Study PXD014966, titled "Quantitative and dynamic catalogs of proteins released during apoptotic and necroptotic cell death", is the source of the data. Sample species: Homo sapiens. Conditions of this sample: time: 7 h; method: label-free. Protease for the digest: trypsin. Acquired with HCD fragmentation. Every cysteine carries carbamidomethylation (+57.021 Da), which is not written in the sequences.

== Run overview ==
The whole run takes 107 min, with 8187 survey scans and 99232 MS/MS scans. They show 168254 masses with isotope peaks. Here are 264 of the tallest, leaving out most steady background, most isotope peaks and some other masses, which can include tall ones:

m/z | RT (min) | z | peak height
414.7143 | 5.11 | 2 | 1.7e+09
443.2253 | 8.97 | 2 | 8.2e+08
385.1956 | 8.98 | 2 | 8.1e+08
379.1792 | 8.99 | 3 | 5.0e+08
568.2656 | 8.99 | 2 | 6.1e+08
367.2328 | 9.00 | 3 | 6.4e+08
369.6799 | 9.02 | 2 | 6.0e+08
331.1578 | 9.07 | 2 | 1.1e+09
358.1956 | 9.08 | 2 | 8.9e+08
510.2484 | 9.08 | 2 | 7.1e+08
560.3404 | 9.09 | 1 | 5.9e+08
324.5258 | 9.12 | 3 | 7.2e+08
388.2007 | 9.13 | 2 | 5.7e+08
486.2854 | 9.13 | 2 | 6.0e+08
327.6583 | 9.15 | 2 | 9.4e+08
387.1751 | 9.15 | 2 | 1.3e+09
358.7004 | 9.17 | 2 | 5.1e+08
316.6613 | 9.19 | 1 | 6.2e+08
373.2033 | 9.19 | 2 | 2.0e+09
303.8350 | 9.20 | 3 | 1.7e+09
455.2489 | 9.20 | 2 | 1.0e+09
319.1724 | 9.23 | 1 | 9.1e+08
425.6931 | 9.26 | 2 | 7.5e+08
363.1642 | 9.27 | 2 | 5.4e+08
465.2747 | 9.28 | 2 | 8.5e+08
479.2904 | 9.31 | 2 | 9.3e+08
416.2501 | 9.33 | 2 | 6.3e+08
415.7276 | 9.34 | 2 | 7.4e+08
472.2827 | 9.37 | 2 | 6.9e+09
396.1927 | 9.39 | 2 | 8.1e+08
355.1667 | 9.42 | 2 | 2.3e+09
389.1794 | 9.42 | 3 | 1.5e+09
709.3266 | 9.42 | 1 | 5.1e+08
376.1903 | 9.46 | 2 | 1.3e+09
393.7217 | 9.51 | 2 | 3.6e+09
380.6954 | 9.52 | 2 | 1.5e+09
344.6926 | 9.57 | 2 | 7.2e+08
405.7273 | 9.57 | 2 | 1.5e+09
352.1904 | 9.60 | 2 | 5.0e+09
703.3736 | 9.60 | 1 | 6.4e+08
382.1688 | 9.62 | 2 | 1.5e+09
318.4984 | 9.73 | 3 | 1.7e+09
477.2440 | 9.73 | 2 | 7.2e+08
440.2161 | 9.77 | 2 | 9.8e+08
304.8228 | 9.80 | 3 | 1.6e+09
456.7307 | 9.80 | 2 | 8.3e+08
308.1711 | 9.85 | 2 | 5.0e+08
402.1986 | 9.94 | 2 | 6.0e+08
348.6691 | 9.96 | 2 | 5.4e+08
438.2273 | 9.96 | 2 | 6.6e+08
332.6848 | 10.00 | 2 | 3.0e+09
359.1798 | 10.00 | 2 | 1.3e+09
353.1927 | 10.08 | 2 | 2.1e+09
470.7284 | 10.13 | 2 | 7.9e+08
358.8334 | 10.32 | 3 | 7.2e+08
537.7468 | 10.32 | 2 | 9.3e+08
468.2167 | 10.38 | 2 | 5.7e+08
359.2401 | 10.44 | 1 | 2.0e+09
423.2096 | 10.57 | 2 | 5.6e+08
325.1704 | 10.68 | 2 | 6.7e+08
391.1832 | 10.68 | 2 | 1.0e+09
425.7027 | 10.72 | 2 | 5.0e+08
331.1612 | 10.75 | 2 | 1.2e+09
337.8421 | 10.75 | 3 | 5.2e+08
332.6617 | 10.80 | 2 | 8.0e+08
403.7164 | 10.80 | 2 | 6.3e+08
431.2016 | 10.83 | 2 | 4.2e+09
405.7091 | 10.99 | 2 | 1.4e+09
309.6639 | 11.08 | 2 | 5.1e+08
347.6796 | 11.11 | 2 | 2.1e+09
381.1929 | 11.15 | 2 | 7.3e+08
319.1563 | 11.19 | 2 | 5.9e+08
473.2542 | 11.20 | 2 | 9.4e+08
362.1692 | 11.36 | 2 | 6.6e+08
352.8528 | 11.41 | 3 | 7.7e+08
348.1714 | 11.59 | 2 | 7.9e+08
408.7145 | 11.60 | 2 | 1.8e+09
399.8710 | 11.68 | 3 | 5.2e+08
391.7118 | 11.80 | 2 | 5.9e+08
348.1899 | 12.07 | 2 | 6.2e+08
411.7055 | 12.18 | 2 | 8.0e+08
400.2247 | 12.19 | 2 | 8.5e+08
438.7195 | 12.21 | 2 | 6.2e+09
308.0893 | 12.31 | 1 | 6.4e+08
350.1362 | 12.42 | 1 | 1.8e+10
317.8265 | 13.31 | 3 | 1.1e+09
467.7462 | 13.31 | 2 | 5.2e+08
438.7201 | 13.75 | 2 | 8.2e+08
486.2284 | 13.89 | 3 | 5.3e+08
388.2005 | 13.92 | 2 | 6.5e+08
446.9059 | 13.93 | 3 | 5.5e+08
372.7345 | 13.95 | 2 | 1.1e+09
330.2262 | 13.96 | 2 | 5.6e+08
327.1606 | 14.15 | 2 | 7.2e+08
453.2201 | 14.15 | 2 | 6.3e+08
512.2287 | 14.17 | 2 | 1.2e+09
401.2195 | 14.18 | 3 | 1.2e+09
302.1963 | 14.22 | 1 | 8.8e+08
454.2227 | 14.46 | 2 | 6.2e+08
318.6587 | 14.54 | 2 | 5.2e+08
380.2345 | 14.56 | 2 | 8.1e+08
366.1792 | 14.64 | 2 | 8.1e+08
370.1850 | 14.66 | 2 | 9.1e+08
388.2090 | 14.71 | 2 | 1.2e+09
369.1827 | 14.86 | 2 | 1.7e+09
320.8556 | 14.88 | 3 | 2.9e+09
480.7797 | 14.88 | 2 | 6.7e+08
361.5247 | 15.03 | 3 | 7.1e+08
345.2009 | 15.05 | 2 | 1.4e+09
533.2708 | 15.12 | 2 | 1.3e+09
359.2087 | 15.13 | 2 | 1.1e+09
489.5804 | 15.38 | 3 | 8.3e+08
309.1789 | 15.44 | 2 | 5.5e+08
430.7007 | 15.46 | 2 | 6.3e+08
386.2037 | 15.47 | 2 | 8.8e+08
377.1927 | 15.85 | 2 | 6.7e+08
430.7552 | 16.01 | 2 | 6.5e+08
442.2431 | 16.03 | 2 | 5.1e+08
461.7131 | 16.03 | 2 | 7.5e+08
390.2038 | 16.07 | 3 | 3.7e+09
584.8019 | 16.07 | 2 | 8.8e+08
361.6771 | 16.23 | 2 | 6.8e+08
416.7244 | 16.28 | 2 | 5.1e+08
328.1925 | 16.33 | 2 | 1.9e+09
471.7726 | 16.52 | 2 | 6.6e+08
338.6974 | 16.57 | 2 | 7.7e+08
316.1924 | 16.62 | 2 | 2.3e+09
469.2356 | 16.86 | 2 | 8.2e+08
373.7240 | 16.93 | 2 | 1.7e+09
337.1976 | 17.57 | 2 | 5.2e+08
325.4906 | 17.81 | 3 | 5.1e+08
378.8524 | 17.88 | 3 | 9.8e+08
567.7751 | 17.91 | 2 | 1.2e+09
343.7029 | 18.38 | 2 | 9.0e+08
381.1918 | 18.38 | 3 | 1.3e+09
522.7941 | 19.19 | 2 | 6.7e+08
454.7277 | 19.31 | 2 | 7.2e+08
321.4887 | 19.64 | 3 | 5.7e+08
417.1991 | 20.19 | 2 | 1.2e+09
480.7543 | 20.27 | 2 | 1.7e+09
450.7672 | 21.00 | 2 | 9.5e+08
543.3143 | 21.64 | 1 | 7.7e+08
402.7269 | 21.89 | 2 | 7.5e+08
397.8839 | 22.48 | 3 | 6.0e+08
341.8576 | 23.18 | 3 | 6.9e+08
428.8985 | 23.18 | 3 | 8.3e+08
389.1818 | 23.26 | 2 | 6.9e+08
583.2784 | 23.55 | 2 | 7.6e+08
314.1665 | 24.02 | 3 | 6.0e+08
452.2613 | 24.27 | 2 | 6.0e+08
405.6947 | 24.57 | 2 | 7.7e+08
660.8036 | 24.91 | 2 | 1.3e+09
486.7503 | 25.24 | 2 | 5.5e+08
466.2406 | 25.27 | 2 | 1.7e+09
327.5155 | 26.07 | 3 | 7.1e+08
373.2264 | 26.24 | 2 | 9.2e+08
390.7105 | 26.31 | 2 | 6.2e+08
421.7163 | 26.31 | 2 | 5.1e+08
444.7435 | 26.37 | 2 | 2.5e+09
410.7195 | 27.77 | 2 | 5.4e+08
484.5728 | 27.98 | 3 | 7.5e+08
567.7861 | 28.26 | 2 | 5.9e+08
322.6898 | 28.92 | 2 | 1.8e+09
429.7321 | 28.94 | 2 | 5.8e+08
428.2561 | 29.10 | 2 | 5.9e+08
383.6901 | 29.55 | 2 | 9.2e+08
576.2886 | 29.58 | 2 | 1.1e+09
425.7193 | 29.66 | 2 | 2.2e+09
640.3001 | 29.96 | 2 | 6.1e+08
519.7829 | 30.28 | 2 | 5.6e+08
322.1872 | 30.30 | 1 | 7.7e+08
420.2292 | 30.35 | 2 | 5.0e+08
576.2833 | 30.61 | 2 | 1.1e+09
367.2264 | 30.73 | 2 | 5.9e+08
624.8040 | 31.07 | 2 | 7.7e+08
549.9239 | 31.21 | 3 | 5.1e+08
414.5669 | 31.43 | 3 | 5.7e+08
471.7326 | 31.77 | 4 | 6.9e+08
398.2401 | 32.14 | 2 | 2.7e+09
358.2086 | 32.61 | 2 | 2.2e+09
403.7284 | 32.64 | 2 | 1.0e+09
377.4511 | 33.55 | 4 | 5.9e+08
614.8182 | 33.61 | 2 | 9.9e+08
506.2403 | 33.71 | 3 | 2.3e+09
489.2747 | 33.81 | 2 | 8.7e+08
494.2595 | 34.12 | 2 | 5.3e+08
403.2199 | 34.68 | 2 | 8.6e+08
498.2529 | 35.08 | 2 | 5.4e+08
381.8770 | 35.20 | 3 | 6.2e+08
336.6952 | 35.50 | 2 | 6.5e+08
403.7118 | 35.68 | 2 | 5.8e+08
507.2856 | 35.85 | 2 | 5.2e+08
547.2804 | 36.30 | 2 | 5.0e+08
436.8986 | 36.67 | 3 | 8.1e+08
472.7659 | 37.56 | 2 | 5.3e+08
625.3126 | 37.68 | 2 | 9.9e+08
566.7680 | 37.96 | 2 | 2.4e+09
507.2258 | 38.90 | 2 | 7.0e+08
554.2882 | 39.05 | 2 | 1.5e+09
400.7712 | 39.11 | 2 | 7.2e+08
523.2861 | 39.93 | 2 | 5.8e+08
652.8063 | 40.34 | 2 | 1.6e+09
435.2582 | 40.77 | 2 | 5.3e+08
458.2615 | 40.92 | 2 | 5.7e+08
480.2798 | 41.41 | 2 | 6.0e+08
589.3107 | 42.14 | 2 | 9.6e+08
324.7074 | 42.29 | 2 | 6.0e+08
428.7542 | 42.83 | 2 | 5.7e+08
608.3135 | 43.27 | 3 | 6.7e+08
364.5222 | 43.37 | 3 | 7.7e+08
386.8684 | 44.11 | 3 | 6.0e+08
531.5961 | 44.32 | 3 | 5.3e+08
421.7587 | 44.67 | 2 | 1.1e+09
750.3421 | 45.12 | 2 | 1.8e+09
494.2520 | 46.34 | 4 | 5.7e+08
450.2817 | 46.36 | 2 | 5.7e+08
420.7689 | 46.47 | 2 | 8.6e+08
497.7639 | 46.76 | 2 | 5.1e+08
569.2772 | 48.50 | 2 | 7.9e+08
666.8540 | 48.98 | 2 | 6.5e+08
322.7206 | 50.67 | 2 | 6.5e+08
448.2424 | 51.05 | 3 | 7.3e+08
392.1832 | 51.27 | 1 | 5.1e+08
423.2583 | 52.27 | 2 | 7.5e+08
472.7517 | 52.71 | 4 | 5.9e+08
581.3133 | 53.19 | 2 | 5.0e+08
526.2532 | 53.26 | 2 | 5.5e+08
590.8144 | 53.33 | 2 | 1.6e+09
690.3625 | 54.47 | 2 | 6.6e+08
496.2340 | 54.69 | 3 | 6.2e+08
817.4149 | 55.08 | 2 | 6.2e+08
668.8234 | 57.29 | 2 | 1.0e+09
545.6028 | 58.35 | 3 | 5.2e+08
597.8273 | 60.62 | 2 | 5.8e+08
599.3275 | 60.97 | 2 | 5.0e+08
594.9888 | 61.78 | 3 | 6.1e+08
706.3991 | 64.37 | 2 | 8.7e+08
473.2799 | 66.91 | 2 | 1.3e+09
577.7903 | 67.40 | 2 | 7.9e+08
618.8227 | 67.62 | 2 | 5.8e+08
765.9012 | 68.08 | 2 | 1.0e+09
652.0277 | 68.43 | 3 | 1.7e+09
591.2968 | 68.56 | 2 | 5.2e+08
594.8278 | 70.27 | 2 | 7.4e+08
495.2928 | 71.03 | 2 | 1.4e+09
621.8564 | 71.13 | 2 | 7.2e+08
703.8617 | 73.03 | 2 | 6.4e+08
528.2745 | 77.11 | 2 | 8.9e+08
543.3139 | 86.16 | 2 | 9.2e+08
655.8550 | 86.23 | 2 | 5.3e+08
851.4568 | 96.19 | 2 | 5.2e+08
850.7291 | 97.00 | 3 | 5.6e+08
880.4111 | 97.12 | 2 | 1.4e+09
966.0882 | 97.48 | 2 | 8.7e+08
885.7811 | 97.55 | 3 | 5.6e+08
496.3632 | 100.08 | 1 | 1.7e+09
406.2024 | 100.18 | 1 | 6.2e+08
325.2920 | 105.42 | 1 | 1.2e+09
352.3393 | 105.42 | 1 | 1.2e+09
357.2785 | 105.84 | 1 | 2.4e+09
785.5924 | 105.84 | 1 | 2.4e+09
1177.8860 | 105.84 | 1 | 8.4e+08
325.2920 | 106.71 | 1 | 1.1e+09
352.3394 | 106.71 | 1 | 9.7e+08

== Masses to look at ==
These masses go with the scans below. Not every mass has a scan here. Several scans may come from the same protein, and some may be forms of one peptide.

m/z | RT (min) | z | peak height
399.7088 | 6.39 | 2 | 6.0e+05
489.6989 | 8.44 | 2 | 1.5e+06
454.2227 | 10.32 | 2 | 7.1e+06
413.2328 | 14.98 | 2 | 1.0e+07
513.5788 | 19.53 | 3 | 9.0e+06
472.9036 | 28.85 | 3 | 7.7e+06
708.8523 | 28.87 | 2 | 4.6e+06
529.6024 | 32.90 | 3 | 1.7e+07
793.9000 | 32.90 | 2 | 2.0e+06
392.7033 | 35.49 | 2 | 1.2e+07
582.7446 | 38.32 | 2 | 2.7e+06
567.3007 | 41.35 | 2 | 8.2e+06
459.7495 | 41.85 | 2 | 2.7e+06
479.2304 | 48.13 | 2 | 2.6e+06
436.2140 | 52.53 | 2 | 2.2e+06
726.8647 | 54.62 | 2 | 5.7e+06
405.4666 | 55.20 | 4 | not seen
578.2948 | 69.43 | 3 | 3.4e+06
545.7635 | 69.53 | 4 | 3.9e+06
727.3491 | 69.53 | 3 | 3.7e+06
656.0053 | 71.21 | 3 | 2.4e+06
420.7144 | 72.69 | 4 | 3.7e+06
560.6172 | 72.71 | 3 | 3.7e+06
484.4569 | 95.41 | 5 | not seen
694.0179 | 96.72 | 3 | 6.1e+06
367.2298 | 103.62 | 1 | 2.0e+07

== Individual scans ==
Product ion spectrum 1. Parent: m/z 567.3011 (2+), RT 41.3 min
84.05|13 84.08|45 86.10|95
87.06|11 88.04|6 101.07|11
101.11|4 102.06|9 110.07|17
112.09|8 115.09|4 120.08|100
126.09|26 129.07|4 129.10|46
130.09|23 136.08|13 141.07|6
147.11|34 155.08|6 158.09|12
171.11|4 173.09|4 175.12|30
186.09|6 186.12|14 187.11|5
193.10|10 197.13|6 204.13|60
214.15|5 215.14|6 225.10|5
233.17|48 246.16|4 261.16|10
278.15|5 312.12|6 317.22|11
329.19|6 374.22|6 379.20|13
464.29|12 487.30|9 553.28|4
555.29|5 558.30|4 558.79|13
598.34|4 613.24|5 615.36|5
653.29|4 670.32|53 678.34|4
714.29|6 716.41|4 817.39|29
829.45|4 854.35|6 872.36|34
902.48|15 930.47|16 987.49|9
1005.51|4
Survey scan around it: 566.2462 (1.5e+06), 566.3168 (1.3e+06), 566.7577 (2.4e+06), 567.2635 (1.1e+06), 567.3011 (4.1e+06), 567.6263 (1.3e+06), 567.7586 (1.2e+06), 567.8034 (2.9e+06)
Marked peaks: 147.11 y1, 204.13 y2, 317.22 y3, 464.29 y4, 329.19 b3, 555.29 b5, 670.32 b6, 817.39 b7, 930.47 b8, 987.49 b9, 129.10 y1-H2O, 130.09 y1-NH3, 186.12 y2-H2O, 187.11 y2-NH3, 653.29 b6-NH3, 902.48 a8, 558.30 precursor-H2O(2+), 558.79 precursor-NH3(2+), 155.08 internal-TA-H2O, 171.11 internal-LG, 173.09 internal-TA, 233.17 internal-FL-CO, 261.16 internal-FL, 84.05 immonium E-H2O, 84.08 immonium K-NH3, 86.10 immonium L/I, 88.04 immonium D, 101.11 immonium K, 102.06 immonium E, 112.09 immonium R-NH3, 120.08 immonium F
Proposed sequence: RTAPEDFLGK (very high, 99%)
Protein: THO complex subunit 1 (THOC1, Q96FV9)

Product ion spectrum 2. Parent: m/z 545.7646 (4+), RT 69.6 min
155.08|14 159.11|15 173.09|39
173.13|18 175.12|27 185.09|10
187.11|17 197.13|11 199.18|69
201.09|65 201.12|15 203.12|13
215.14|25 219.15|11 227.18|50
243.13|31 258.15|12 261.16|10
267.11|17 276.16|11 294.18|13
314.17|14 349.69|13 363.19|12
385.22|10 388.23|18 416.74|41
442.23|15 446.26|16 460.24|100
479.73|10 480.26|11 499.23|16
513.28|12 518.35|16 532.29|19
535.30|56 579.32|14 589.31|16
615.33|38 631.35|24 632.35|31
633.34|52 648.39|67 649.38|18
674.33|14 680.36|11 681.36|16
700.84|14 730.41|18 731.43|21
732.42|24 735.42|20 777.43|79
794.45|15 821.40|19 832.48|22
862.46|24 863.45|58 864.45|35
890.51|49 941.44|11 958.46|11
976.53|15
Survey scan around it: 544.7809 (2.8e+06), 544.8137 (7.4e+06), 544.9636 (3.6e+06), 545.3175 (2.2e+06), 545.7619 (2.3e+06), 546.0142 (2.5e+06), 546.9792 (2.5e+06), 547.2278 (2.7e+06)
Marked peaks: 276.16 y2, 363.19 y3, 460.24 y4, 674.33 y6, 821.40 y7, 958.46 y8, 479.73 y8(2+), 700.84 y12(2+), 385.22 b3, 532.29 b4, 633.34 b5, 258.15 y2-H2O, 173.09 y3-H2O(2+), 442.23 y4-H2O, 941.44 y8-NH3, 615.33 b5-H2O, 314.17 internal-AEI, 499.23 internal-HFVD
Proposed sequence: VREFTM[Oxidation]AEIEHFVDPSEK (very high, 99%)
Protein: Glycine--tRNA ligase (GARS1, P41250)

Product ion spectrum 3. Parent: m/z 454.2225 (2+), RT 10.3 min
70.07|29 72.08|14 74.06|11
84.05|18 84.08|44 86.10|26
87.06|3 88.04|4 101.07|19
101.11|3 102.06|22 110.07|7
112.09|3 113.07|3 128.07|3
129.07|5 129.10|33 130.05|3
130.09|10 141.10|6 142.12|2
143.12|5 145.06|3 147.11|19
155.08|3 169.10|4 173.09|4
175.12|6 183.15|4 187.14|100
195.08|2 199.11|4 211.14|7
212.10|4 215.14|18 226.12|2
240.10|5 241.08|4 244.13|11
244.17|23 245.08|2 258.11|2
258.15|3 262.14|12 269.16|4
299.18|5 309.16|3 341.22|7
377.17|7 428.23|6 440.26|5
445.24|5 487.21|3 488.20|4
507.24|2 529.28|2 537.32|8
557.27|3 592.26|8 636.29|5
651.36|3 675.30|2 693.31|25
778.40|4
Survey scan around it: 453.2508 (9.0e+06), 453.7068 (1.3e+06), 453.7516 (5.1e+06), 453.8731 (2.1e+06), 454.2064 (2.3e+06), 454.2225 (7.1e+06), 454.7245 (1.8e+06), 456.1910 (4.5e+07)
Marked peaks: 147.11 y1, 262.14 y2, 377.17 y3, 592.26 y5, 693.31 y6, 215.14 b2, 129.10 y1-H2O, 130.09 y1-NH3, 244.13 y2-H2O, 487.21 y4-H2O, 488.20 y4-NH3, 675.30 y6-H2O, 74.06 a1, 187.14 a2, 84.05 immonium Q-NH3, 84.08 immonium K-NH3, 86.10 immonium L/I, 88.04 immonium D, 101.07 immonium Q, 101.11 immonium K
Proposed sequence: TLTSQDDK (very high, 99%)
Protein: NF-kappa-B-activating protein (NKAP, Q8N5F7)

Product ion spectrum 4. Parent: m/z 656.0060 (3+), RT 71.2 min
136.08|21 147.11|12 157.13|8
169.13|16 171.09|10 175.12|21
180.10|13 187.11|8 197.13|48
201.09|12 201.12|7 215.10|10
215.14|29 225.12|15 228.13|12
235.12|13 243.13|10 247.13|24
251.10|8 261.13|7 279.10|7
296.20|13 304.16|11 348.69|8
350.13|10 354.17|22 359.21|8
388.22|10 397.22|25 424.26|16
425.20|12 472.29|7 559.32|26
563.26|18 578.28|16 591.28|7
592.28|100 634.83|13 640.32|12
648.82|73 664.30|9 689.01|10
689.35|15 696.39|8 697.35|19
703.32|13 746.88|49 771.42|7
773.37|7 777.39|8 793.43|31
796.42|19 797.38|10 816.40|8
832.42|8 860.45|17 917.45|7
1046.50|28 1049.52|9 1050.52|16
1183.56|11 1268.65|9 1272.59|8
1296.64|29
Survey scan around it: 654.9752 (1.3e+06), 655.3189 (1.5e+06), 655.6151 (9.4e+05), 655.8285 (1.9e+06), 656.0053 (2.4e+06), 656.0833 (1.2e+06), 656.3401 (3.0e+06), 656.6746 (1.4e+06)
Marked peaks: 247.13 y2, 563.26 b4, 664.30 b5, 917.45 b8, 1046.50 b9, 1183.56 b10, 592.28 b10(2+), 1296.64 b11, 648.82 b11(2+), 697.35 b12(2+), 746.88 b13(2+), 796.42 b14(2+), 860.45 b15(2+), 1268.65 a11, 169.13 internal-PV-CO, 197.13 internal-PV, 228.13 internal-VQ, 296.20 internal-PVV, 424.26 internal-PVVQ, 136.08 immonium Y
Proposed sequence: RYQDTPGVEHIPVVQID (very high, 99%)
Protein: AP-3 complex subunit delta-1 (AP3D1, O14617)

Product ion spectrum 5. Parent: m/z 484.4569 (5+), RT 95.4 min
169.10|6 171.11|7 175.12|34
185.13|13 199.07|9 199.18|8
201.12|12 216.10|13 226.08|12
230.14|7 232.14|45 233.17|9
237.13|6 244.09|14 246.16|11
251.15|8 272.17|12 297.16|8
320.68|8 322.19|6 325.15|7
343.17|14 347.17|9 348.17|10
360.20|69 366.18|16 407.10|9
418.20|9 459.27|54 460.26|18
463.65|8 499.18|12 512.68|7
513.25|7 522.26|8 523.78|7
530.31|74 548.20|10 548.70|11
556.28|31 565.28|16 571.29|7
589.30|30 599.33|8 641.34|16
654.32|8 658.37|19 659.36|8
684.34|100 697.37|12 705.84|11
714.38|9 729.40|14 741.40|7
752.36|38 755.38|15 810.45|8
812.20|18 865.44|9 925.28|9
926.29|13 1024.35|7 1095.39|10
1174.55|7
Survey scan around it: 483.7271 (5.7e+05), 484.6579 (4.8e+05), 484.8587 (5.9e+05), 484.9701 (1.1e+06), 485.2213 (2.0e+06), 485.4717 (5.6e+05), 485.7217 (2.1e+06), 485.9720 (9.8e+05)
Marked peaks: 175.12 y1, 232.14 y2, 347.17 y3, 460.26 y4, 589.30 y5, 752.36 y6, 865.44 y7, 1174.55 y10, 705.84 y12(2+), 755.38 y13(2+), 571.29 y5-H2O, 366.18 internal-DLH
Proposed sequence: VDLHFIALVHVDGHLYELDGR (very high, 99%)
Protein: Ubiquitin carboxyl-terminal hydrolase isozyme L3 (UCHL3, P15374)

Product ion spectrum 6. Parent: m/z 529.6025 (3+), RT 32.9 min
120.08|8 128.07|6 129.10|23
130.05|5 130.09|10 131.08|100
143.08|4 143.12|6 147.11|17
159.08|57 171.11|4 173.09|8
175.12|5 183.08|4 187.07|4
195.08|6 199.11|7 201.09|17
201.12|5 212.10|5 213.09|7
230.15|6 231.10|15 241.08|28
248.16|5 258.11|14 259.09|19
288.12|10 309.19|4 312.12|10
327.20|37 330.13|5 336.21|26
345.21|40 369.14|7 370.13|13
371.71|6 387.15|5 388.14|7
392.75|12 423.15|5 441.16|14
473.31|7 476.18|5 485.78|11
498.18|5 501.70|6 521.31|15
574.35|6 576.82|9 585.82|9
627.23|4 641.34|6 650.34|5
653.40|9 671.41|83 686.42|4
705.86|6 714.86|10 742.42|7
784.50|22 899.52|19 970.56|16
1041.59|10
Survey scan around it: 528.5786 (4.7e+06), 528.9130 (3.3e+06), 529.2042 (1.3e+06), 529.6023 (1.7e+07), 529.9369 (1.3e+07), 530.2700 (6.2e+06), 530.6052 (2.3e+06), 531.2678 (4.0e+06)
Marked peaks: 147.11 y1, 248.16 y2, 345.21 y3, 473.31 y4, 671.41 y6, 336.21 y6(2+), 784.50 y7, 392.75 y7(2+), 899.52 y8, 970.56 y9, 485.78 y9(2+), 1041.59 y10, 521.31 y10(2+), 585.82 y11(2+), 650.34 y12(2+), 714.86 y13(2+), 159.08 b2, 288.12 b3, 129.10 y1-H2O, 130.09 y1-NH3, 230.15 y2-H2O, 327.20 y3-H2O, 653.40 y6-H2O, 576.82 y11-H2O(2+), 641.34 y12-H2O(2+), 705.86 y13-H2O(2+), 131.08 a2, 143.08 internal-AA, 171.11 internal-PT-CO, 173.09 internal-AE-CO, 183.08 internal-AE-H2O, 187.07 internal-AD, 199.11 internal-PT, 201.09 internal-AE, 231.10 internal-EE-CO, 241.08 internal-EE-H2O, 258.11 internal-AAD, 259.09 internal-EE, 312.12 internal-AEE-H2O, 330.13 internal-AEE, 370.13 internal-EEE-H2O, 387.15 internal-EAAD, 388.14 internal-EEE
Proposed sequence: SAEEEAADLPTKPTK (very high, 99%)
Protein: PEST proteolytic signal-containing nuclear protein (PCNP, Q8WW12)

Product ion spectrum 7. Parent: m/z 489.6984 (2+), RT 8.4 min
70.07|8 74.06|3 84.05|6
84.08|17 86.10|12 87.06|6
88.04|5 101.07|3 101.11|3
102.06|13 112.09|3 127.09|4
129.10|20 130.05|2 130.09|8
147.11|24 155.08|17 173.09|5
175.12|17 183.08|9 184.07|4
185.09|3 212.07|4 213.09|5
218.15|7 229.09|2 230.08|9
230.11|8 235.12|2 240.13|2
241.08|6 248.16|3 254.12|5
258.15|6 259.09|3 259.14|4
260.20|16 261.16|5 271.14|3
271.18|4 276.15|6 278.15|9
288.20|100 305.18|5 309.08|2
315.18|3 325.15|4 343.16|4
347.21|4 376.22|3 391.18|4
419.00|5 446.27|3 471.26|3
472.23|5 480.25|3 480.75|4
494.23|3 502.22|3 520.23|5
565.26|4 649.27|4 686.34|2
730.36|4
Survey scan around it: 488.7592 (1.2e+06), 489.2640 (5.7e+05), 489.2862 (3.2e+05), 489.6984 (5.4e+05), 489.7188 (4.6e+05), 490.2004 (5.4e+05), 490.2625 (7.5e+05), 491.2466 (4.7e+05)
Marked peaks: 147.11 y1, 391.18 y3, 520.23 y4, 649.27 y5, 129.10 y1-H2O, 130.09 y1-NH3, 258.15 y2-H2O, 502.22 y4-H2O, 183.08 b2-H2O, 102.06 a1, 173.09 a2, 84.05 immonium E-H2O, 84.08 immonium K-NH3, 88.04 immonium D, 101.11 immonium K
Proposed sequence: EAEEEDEK (very high, 99%)
Protein: Kinetochore protein NDC80 homolog (NDC80, O14777)

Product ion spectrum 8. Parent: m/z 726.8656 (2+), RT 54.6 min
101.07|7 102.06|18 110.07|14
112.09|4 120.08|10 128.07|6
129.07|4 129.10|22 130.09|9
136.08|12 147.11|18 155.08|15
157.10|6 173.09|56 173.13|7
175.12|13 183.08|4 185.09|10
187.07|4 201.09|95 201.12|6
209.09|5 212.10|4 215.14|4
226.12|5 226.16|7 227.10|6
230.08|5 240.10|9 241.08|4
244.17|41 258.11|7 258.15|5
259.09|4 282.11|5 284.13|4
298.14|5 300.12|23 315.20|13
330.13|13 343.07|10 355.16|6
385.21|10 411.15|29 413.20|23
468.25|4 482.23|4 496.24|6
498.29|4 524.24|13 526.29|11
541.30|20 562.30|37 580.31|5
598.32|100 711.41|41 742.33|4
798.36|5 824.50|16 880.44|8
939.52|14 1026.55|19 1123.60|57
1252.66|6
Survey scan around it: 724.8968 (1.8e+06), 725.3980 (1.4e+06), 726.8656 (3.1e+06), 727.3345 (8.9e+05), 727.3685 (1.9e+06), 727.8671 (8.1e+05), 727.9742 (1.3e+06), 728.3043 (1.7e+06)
Marked peaks: 147.11 y1, 244.17 y2, 315.20 y3, 541.30 y5, 598.32 y6, 711.41 y7, 824.50 y8, 939.52 y9, 1026.55 y10, 1123.60 y11, 562.30 y11(2+), 1252.66 y12, 201.09 b2, 330.13 b3, 742.33 b7, 129.10 y1-H2O, 130.09 y1-NH3, 226.16 y2-H2O, 580.31 y6-H2O, 183.08 b2-H2O, 173.09 a2, 155.08 internal-GP, 157.10 internal-PS-CO, 185.09 internal-PS, 209.09 internal-EP-H2O, 227.10 internal-EP, 241.08 internal-EE-H2O, 259.09 internal-EE, 282.11 internal-PSD-H2O, 284.13 internal-GPE, 298.14 internal-PEA, 300.12 internal-PSD, 355.16 internal-GPEA, 413.20 internal-PSDL, 526.29 internal-PSDLI, 102.06 immonium E
Proposed sequence: AEEPSDLIGPEAPK (very high, 99%)
Protein: NF-kappa-B-activating protein (NKAP, Q8N5F7)

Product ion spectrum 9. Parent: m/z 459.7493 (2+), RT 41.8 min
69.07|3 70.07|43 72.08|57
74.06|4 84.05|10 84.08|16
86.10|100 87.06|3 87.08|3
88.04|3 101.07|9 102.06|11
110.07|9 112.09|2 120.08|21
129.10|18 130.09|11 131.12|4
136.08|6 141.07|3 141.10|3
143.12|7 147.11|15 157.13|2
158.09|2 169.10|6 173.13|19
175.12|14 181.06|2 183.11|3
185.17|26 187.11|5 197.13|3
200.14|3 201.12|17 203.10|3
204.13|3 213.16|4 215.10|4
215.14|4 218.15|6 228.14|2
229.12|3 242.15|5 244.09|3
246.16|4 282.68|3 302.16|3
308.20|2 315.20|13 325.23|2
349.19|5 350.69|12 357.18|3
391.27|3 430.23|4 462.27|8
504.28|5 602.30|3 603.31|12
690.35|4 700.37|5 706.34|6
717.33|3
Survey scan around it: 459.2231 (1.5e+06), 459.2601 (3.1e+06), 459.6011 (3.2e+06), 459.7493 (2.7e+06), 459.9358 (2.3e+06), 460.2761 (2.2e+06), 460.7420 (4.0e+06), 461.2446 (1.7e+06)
Marked peaks: 147.11 y1, 218.15 y2, 315.20 y3, 462.27 y4, 706.34 y6, 213.16 b2, 129.10 y1-H2O, 130.09 y1-NH3, 200.14 y2-H2O, 201.12 y2-NH3, 185.17 a2, 141.10 internal-PA-CO, 169.10 internal-PA, 70.07 immonium P, 72.08 immonium V, 84.05 immonium E-H2O, 84.08 immonium K-NH3, 86.10 immonium L/I, 88.04 immonium D, 102.06 immonium E, 120.08 immonium F
Proposed sequence: VIEDFPAK (very high, 98%)
Protein: Sphingomyelin phosphodiesterase 4 (SMPD4, Q9NXE4)

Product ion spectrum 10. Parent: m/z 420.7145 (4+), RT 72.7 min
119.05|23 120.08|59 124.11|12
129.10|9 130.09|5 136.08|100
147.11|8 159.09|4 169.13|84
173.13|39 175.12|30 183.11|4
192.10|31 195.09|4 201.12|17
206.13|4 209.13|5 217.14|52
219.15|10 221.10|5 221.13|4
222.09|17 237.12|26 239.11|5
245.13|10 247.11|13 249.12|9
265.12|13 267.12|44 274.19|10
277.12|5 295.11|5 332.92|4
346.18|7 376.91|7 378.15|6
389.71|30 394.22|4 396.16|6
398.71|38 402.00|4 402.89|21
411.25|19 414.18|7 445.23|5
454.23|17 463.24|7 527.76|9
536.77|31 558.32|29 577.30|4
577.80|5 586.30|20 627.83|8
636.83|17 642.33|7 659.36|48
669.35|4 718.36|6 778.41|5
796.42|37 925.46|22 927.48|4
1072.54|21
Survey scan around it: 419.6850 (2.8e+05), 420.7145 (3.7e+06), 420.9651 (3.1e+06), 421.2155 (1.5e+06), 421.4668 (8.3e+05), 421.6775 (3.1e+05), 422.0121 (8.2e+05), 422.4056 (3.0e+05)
Marked peaks: 175.12 y1, 274.19 y2, 411.25 y3, 206.13 y3(2+), 558.32 y4, 659.36 y5, 796.42 y6, 398.71 y6(2+), 925.46 y7, 463.24 y7(2+), 1072.54 y8, 536.77 y8(2+), 586.30 y9(2+), 636.83 y10(2+), 718.36 y11(2+), 245.13 b2, 394.22 y3-NH3, 642.33 y5-NH3, 778.41 y6-H2O, 389.71 y6-H2O(2+), 454.23 y7-H2O(2+), 527.76 y8-H2O(2+), 577.30 y9-H2O(2+), 577.80 y9-NH3(2+), 627.83 y10-H2O(2+), 217.14 a2, 173.13 internal-TV-CO, 183.11 internal-TV-H2O, 201.12 internal-TV, 221.10 internal-HT-H2O, 221.13 internal-TF-CO, 237.12 internal-YT-CO, 239.11 internal-HT, 247.11 internal-YT-H2O, 249.12 internal-TF, 265.12 internal-YT, 267.12 internal-MY-CO, 277.12 internal-FE, 295.11 internal-MY, 414.18 internal-FEH, 120.08 immonium F, 136.08 immonium Y
Proposed sequence: IMYTVFEHTFHVR (very high, 99%)
Protein: Glycine--tRNA ligase (GARS1, P41250)

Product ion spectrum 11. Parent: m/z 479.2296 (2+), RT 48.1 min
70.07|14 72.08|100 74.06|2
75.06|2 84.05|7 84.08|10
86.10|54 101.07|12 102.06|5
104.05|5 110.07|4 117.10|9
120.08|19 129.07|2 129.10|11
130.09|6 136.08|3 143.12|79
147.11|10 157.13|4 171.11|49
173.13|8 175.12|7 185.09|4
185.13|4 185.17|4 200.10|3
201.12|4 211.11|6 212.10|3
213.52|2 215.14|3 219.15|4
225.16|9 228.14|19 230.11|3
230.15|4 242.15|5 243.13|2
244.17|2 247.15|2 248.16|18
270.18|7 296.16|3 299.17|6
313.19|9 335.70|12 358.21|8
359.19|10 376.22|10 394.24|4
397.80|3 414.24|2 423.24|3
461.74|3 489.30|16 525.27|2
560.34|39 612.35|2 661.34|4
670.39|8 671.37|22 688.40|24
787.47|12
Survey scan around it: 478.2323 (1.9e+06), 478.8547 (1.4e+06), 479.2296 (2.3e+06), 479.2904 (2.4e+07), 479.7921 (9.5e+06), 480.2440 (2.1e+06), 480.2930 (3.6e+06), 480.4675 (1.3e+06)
Marked peaks: 147.11 y1, 171.11 b2, 129.10 y1-H2O, 130.09 y1-NH3, 143.12 a2, 84.08 immonium K-NH3, 86.10 immonium L/I, 104.05 immonium M, 120.08 immonium F
Proposed sequence: GIMGM[Oxidation]FASK (low, 60%) / GIM[Oxidation]GMFASK (very low, 20%)
The peaks do not settle the modification site.
Protein: DNA polymerase delta subunit 3 (POLD3, Q15054)
Likely interfering peptide: GLVQALQTK, charge 2, m/z 479.29; its peaks: 248.16 y2, 270.18 b3, 376.22 y3, 489.30 y4, 560.34 y5, 688.40 y6

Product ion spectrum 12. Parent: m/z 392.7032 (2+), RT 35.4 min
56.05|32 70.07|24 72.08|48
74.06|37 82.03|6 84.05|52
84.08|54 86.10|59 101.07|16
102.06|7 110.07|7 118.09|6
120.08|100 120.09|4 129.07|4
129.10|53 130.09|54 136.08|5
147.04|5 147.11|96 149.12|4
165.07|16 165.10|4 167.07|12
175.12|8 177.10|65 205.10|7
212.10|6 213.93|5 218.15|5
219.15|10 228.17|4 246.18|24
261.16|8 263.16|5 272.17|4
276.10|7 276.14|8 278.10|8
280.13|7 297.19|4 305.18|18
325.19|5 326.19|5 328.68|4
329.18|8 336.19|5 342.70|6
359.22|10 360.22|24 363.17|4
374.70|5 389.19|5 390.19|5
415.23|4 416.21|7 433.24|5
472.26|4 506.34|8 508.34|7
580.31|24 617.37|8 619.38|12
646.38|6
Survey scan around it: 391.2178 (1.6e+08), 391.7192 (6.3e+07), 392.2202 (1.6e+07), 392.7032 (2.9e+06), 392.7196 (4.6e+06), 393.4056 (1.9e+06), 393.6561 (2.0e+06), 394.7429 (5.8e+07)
Marked peaks: 147.11 y1, 218.15 y2, 305.18 y3, 433.24 y4, 580.31 y5, 205.10 b2, 129.10 y1-H2O, 130.09 y1-NH3, 415.23 y4-H2O, 416.21 y4-NH3, 177.10 a2, 363.17 internal-FQS, 84.05 immonium Q-NH3, 84.08 immonium K-NH3, 101.07 immonium Q, 120.08 immonium F
Proposed sequence: GFFQSAK (very high, 98%)
Protein: Mediator of RNA polymerase II transcription subunit 20 (MED20, Q9H944)

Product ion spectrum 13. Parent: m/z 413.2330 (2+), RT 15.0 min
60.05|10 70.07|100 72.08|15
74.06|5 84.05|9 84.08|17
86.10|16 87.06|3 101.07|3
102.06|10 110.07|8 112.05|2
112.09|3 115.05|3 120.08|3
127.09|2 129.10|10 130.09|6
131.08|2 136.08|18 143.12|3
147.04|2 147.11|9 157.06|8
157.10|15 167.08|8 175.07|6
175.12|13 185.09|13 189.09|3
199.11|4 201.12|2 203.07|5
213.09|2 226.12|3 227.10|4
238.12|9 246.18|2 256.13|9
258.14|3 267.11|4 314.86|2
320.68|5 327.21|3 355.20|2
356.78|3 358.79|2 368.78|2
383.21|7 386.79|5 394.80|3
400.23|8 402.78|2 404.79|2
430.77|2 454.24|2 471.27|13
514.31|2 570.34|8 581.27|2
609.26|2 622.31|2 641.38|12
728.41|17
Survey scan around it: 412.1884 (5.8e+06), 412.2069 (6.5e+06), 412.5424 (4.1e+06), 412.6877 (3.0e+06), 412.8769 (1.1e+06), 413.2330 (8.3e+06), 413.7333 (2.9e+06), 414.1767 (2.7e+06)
Marked peaks: 175.12 y1, 400.23 y3, 471.27 y4, 570.34 y5, 641.38 y6, 728.41 y7, 185.09 b2, 256.13 b3, 355.20 b4, 383.21 y3-NH3, 454.24 y4-NH3, 167.08 b2-H2O, 238.12 b3-H2O, 157.10 a2, 327.21 a4, 226.12 internal-PQ, 258.14 internal-SAV, 60.05 immonium S, 70.07 immonium P, 72.08 immonium V, 84.05 immonium Q-NH3, 101.07 immonium Q, 112.09 immonium R-NH3
Proposed sequence: PSAVAPQR (very high, 99%)
Protein: Exportin-6 (XPO6, Q96QU8)

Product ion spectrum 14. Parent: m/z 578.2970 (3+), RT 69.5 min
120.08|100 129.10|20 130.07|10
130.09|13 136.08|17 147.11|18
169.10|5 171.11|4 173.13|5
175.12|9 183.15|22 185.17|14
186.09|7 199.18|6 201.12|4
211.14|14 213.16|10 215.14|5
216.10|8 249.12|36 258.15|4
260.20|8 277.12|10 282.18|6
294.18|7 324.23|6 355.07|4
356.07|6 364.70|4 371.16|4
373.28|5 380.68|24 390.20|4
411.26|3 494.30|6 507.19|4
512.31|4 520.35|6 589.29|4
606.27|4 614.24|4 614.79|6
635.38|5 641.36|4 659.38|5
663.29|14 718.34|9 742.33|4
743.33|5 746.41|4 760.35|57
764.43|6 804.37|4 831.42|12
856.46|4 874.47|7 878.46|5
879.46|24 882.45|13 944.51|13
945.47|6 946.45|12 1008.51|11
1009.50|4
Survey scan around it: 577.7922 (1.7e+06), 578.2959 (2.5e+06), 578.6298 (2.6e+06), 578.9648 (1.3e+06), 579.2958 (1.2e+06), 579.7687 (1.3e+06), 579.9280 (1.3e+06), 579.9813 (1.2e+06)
Marked peaks: 147.11 y1, 390.20 y3, 606.27 y5, 663.29 y6, 760.35 y7, 380.68 y7(2+), 211.14 b2, 324.23 b3, 411.26 b4, 512.31 b5, 659.38 b6, 746.41 b7, 874.47 b8, 129.10 y1-H2O, 130.09 y1-NH3, 258.15 y2-H2O, 742.33 y7-H2O, 494.30 b5-H2O, 641.36 b6-H2O, 856.46 b8-H2O, 183.15 a2, 173.13 internal-LS-CO, 201.12 internal-LS, 216.10 internal-SQ, 249.12 internal-TF, 371.16 internal-PGSE, 614.24 internal-PGSENE, 120.08 immonium F
Proposed sequence: PLLSTFSQVPGSENEK (very high, 99%)
Protein: THO complex subunit 1 (THOC1, Q96FV9)

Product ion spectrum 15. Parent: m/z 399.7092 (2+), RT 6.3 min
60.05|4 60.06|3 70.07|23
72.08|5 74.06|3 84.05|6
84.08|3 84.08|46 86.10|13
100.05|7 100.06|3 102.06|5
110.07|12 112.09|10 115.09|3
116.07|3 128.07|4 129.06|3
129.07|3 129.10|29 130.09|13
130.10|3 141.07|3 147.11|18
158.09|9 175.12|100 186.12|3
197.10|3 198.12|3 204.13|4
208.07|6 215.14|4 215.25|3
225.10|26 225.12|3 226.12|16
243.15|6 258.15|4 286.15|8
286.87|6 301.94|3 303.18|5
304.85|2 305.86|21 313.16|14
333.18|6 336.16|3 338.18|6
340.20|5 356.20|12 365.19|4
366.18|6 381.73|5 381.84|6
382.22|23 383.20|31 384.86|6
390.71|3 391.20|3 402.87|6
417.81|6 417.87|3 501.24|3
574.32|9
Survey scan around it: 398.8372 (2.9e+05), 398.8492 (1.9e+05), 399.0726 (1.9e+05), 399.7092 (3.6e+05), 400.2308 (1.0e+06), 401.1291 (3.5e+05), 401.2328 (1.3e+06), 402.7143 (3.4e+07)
Marked peaks: 147.11 y1, 333.18 y3, 574.32 y5, 356.20 y6(2+), 225.10 b2, 338.18 b3, 129.10 y1-H2O, 130.09 y1-NH3, 258.15 y2-H2O, 60.05 a1, 197.10 a2, 390.71 precursor-H2O(2+), 391.20 precursor-NH3(2+), 84.05 immonium E-H2O, 84.08 immonium K-NH3, 86.10 immonium L/I, 102.06 immonium E, 110.07 immonium H
Proposed sequence: SHLQGEK (very high, 99%)
Protein: Cytospin-B (SPECC1, Q5M775)

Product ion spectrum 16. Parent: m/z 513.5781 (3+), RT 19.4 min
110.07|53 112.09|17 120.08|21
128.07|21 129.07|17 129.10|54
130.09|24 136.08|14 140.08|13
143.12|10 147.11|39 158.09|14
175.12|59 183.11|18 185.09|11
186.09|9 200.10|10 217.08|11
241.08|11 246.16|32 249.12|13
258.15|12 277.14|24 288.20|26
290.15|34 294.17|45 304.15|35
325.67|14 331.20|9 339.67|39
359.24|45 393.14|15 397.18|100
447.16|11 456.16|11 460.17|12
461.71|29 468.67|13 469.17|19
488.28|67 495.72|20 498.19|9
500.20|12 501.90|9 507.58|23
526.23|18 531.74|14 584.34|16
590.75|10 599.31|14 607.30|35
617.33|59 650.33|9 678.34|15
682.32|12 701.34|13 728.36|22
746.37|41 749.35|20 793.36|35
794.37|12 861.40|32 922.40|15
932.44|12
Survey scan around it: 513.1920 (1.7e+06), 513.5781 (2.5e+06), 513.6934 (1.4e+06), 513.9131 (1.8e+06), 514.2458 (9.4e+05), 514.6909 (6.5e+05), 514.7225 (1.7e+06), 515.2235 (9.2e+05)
Marked peaks: 175.12 y1, 246.16 y2, 359.24 y3, 488.28 y4, 617.33 y5, 746.37 y6, 861.40 y7, 932.44 y8, 701.34 y12(2+), 294.17 b2, 607.30 b5, 304.15 b5(2+), 678.34 b6, 339.67 b6(2+), 793.36 b7, 397.18 b7(2+), 922.40 b8, 461.71 b8(2+), 526.23 b9(2+), 590.75 b10(2+), 158.09 y1-NH3, 599.31 y5-H2O, 728.36 y6-H2O, 277.14 b2-NH3, 650.33 a6, 507.58 precursor-H2O(3+), 185.09 internal-PS, 217.08 internal-SE, 500.20 internal-PSEAD, 110.07 immonium H, 112.09 immonium R-NH3
Proposed sequence: HRPSEADEEELAR (very high, 99%)
Protein: AP-3 complex subunit delta-1 (AP3D1, O14617)

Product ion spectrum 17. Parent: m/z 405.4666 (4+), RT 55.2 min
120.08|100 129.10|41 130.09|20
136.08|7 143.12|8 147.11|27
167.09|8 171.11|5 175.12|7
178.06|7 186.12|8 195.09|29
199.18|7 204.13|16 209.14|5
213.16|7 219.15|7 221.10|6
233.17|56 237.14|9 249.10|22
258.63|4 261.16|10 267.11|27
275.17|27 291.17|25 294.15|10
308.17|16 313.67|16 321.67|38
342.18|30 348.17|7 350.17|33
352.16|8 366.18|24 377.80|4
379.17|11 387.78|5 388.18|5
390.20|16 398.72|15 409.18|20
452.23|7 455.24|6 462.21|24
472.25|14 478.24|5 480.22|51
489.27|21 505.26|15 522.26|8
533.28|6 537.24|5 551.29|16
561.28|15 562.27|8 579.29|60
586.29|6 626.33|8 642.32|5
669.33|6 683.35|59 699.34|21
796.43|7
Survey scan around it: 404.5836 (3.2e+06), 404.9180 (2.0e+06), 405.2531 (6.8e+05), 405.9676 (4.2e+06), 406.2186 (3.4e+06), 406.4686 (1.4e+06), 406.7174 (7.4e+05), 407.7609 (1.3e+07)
Marked peaks: no ion series assigned
Proposed sequence: unknown

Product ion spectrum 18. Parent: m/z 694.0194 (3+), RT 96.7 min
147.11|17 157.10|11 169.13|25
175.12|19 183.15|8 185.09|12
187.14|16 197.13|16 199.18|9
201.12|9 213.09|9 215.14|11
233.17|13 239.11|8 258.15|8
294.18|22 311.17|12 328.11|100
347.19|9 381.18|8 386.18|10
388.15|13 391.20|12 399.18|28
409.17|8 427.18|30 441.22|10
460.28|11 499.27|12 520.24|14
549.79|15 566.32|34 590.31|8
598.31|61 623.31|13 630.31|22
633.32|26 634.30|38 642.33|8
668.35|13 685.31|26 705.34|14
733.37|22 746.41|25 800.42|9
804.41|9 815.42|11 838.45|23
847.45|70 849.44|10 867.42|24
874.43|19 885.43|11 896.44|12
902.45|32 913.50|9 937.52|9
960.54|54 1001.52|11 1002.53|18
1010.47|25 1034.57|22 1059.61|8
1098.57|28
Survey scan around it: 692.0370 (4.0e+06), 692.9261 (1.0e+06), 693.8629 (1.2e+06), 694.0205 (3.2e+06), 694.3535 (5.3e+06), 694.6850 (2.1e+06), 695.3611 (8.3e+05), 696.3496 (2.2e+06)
Marked peaks: 147.11 y1, 294.18 y2, 441.22 y3, 668.35 y5, 815.42 y6, 902.45 y7, 1001.52 y8, 1098.57 y9, 549.79 y9(2+), 598.31 y10(2+), 185.09 b2, 685.31 b7, 885.43 b9, 838.45 y7-CH4SO, 1034.57 y9-CH4SO, 566.32 y10-CH4SO(2+), 633.32 y11-NH3(2+), 867.42 b9-H2O, 157.10 a2, 388.15 internal-TGND, 642.33 internal-PPVSFN
Proposed sequence: SPITGNDLSPPVSFNLM[Oxidation]FK (very high, 99%)
Protein: Glycine--tRNA ligase (GARS1, P41250)

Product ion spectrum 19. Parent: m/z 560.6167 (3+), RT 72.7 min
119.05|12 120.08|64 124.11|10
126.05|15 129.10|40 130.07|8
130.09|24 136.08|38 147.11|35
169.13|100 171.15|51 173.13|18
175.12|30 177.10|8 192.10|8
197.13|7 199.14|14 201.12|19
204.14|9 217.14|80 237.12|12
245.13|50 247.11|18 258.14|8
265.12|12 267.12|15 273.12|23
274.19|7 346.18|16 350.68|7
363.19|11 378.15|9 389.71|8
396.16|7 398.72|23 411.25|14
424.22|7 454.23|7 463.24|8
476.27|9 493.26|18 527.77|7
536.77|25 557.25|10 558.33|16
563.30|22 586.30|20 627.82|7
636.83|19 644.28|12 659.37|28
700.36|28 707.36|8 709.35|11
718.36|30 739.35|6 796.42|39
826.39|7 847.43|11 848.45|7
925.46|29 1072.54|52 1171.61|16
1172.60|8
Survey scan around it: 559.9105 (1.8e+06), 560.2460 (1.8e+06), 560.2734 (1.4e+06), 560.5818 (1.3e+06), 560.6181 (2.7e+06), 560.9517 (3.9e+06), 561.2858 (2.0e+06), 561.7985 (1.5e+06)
Same neutral mass as scan 10, in a different charge state and at about the same time. Recurring here: scan 10's y6(2+), y7, y7(2+), y8, y8(2+), y9(2+), y10(2+) and y11(2+).
Marked peaks: 175.12 y1, 274.19 y2, 411.25 y3, 659.37 y5, 796.42 y6, 398.72 y6(2+), 925.46 y7, 463.24 y7(2+), 1072.54 y8, 536.77 y8(2+), 1171.61 y9, 586.30 y9(2+), 636.83 y10(2+), 718.36 y11(2+), 245.13 b2, 389.71 y6-H2O(2+), 454.23 y7-H2O(2+), 527.77 y8-H2O(2+), 627.82 y10-H2O(2+), 709.35 y11-H2O(2+), 217.14 a2, 173.13 internal-TV-CO, 201.12 internal-TV, 237.12 internal-YT-CO, 247.11 internal-YT-H2O, 265.12 internal-YT, 378.15 internal-MYT-H2O, 396.16 internal-MYT, 120.08 immonium F, 136.08 immonium Y
Proposed sequence: IMYTVFEHTFHVR (very high, 99%)
Protein: Glycine--tRNA ligase (GARS1, P41250)

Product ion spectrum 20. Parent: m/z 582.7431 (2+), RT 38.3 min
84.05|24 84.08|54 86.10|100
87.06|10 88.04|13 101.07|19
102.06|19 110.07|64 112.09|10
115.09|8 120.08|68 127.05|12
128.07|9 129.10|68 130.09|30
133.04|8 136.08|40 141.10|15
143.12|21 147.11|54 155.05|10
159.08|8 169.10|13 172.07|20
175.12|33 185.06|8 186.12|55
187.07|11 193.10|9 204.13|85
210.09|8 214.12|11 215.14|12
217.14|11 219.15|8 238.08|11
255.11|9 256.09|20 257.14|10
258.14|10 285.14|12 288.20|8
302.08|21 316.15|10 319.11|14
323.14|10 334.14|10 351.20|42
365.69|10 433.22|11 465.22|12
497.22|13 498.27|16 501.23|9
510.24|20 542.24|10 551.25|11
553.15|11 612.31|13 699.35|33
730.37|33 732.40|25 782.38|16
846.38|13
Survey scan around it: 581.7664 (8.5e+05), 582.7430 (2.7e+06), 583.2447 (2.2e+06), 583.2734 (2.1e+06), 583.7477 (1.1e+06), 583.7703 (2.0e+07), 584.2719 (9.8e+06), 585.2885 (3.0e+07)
Marked peaks: 147.11 y1, 204.13 y2, 351.20 y3, 498.27 y4, 612.31 y5, 699.35 y6, 846.38 y7, 497.22 y8(2+), 172.07 b2, 319.11 b3, 129.10 y1-H2O, 130.09 y1-NH3, 186.12 y2-H2O, 782.38 y7-CH4SO, 465.22 y8-CH4SO(2+), 155.05 b2-NH3, 255.11 b3-CH4SO, 302.08 b3-NH3, 84.08 immonium K-NH3, 87.06 immonium N, 120.08 immonium F
Proposed sequence: GNM[Oxidation]M[Oxidation]SNFFGK (very high, 99%)
Protein: DNA polymerase delta subunit 3 (POLD3, Q15054)

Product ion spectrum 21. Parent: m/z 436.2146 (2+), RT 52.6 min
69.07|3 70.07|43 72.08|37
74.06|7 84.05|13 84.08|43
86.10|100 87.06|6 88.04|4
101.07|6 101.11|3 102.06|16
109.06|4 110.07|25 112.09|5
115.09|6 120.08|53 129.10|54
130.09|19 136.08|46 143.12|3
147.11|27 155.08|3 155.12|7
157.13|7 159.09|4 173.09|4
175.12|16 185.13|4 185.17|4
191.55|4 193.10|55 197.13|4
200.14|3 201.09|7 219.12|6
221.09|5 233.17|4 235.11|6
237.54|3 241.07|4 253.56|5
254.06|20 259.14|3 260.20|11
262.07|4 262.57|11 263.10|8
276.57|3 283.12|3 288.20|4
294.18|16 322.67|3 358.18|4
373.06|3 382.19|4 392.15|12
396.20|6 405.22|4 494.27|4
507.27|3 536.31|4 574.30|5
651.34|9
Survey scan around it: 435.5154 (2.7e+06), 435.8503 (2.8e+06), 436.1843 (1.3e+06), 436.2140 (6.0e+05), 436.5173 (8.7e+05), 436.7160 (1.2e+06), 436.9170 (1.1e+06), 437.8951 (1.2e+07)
Marked peaks: 147.11 y1, 260.20 y2, 536.31 y4, 651.34 y5, 221.09 b2, 129.10 y1-H2O, 130.09 y1-NH3, 193.10 a2, 235.11 internal-DF-CO, 263.10 internal-DF, 392.15 internal-DFE, 84.05 immonium E-H2O, 84.08 immonium K-NH3, 86.10 immonium L/I, 88.04 immonium D, 101.11 immonium K, 102.06 immonium E, 120.08 immonium F, 136.08 immonium Y
Proposed sequence: GYDFEIK (high, 95%)
Protein: Kinetochore protein NDC80 homolog (NDC80, O14777)

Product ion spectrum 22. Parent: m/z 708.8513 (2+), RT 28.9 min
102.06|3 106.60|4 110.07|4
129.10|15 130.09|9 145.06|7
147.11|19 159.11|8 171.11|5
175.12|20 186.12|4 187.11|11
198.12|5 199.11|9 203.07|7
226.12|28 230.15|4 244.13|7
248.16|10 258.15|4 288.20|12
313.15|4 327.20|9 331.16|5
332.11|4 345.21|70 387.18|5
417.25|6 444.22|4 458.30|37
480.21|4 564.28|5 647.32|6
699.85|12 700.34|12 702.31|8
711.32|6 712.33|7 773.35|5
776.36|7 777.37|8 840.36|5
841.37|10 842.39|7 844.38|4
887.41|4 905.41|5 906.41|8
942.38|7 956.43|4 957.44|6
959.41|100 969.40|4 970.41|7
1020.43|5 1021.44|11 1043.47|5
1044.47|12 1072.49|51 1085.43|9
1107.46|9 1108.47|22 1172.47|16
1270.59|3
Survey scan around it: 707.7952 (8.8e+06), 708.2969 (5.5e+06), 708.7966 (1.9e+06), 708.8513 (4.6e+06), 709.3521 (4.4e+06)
Marked peaks: 147.11 y1, 248.16 y2, 345.21 y3, 458.30 y4, 444.22 b4, 702.31 b6, 773.35 b7, 387.18 b7(2+), 844.38 b8, 959.41 b9, 480.21 b9(2+), 1072.49 b10, 1270.59 b12, 129.10 y1-H2O, 130.09 y1-NH3, 230.15 y2-H2O, 327.20 y3-H2O, 942.38 b9-NH3, 699.85 precursor-H2O(2+), 700.34 precursor-NH3(2+), 171.11 internal-PT-CO, 199.11 internal-PT, 102.06 immonium E
Proposed sequence: RSAEEEAADLPTK (very high, 99%)
Protein: PEST proteolytic signal-containing nuclear protein (PCNP, Q8WW12)

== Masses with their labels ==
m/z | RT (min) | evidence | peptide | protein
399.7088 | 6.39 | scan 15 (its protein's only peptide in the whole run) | SHLQGEK | SPECC1 (rests on one peptide)
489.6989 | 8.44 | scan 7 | EAEEEDEK | NDC80
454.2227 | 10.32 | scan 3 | TLTSQDDK | NKAP
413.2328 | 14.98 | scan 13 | PSAVAPQR | XPO6
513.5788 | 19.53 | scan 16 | HRPSEADEEELAR | AP3D1
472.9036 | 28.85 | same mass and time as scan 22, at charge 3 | RSAEEEAADLPTK | PCNP
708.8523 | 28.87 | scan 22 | RSAEEEAADLPTK | PCNP
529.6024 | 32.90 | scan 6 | SAEEEAADLPTKPTK | PCNP
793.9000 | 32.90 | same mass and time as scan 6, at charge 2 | SAEEEAADLPTKPTK | PCNP
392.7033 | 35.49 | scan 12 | GFFQSAK | MED20
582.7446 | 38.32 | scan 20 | GNM[Oxidation]M[Oxidation]SNFFGK | POLD3
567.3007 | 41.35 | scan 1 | RTAPEDFLGK | THOC1
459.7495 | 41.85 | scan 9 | VIEDFPAK | SMPD4
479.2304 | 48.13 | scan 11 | GIMGM[Oxidation]FASK (site uncertain) | POLD3
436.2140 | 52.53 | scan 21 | GYDFEIK | NDC80
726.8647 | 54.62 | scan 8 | AEEPSDLIGPEAPK | NKAP
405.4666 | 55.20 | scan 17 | not assigned | -
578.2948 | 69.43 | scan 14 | PLLSTFSQVPGSENEK | THOC1
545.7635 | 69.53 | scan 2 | VREFTM[Oxidation]AEIEHFVDPSEK | GARS1
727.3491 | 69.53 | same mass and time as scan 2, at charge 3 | VREFTM[Oxidation]AEIEHFVDPSEK | GARS1
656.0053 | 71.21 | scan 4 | RYQDTPGVEHIPVVQID | AP3D1
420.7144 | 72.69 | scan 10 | IMYTVFEHTFHVR | GARS1
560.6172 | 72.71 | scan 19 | IMYTVFEHTFHVR | GARS1
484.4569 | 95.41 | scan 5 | VDLHFIALVHVDGHLYELDGR | UCHL3
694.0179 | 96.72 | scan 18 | SPITGNDLSPPVSFNLM[Oxidation]FK | GARS1
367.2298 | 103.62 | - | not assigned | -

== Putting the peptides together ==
- Scans 1 and 14: 2 peptides of THO complex subunit 1 (THOC1, Q96FV9). These scans cover residues 32-47 and 416-425 of its 657 residues.
- Scans 2, 10, 18 and 19: 3 peptides of Glycine--tRNA ligase (GARS1, P41250). These scans cover residues 265-283, 343-360 and 584-596 of its 739 residues.
- Scans 3 and 8: 2 peptides of NF-kappa-B-activating protein (NKAP, Q8N5F7). These scans cover residues 284-305 of its 415 residues.
- Scans 4 and 16: 2 peptides of AP-3 complex subunit delta-1 (AP3D1, O14617). These scans cover residues 655-667 and 692-708 of its 1153 residues.
- Scans 6 and 22: 2 peptides of PEST proteolytic signal-containing nuclear protein (PCNP, Q8WW12). These scans cover residues 52-67 of its 178 residues.
- Scans 7 and 21: 2 peptides of Kinetochore protein NDC80 homolog (NDC80, O14777). These scans cover residues 434-440 and 520-527 of its 642 residues.
- Scans 11 and 20: 2 peptides of DNA polymerase delta subunit 3 (POLD3, Q15054). These scans cover residues 191-199 and 232-241 of its 466 residues.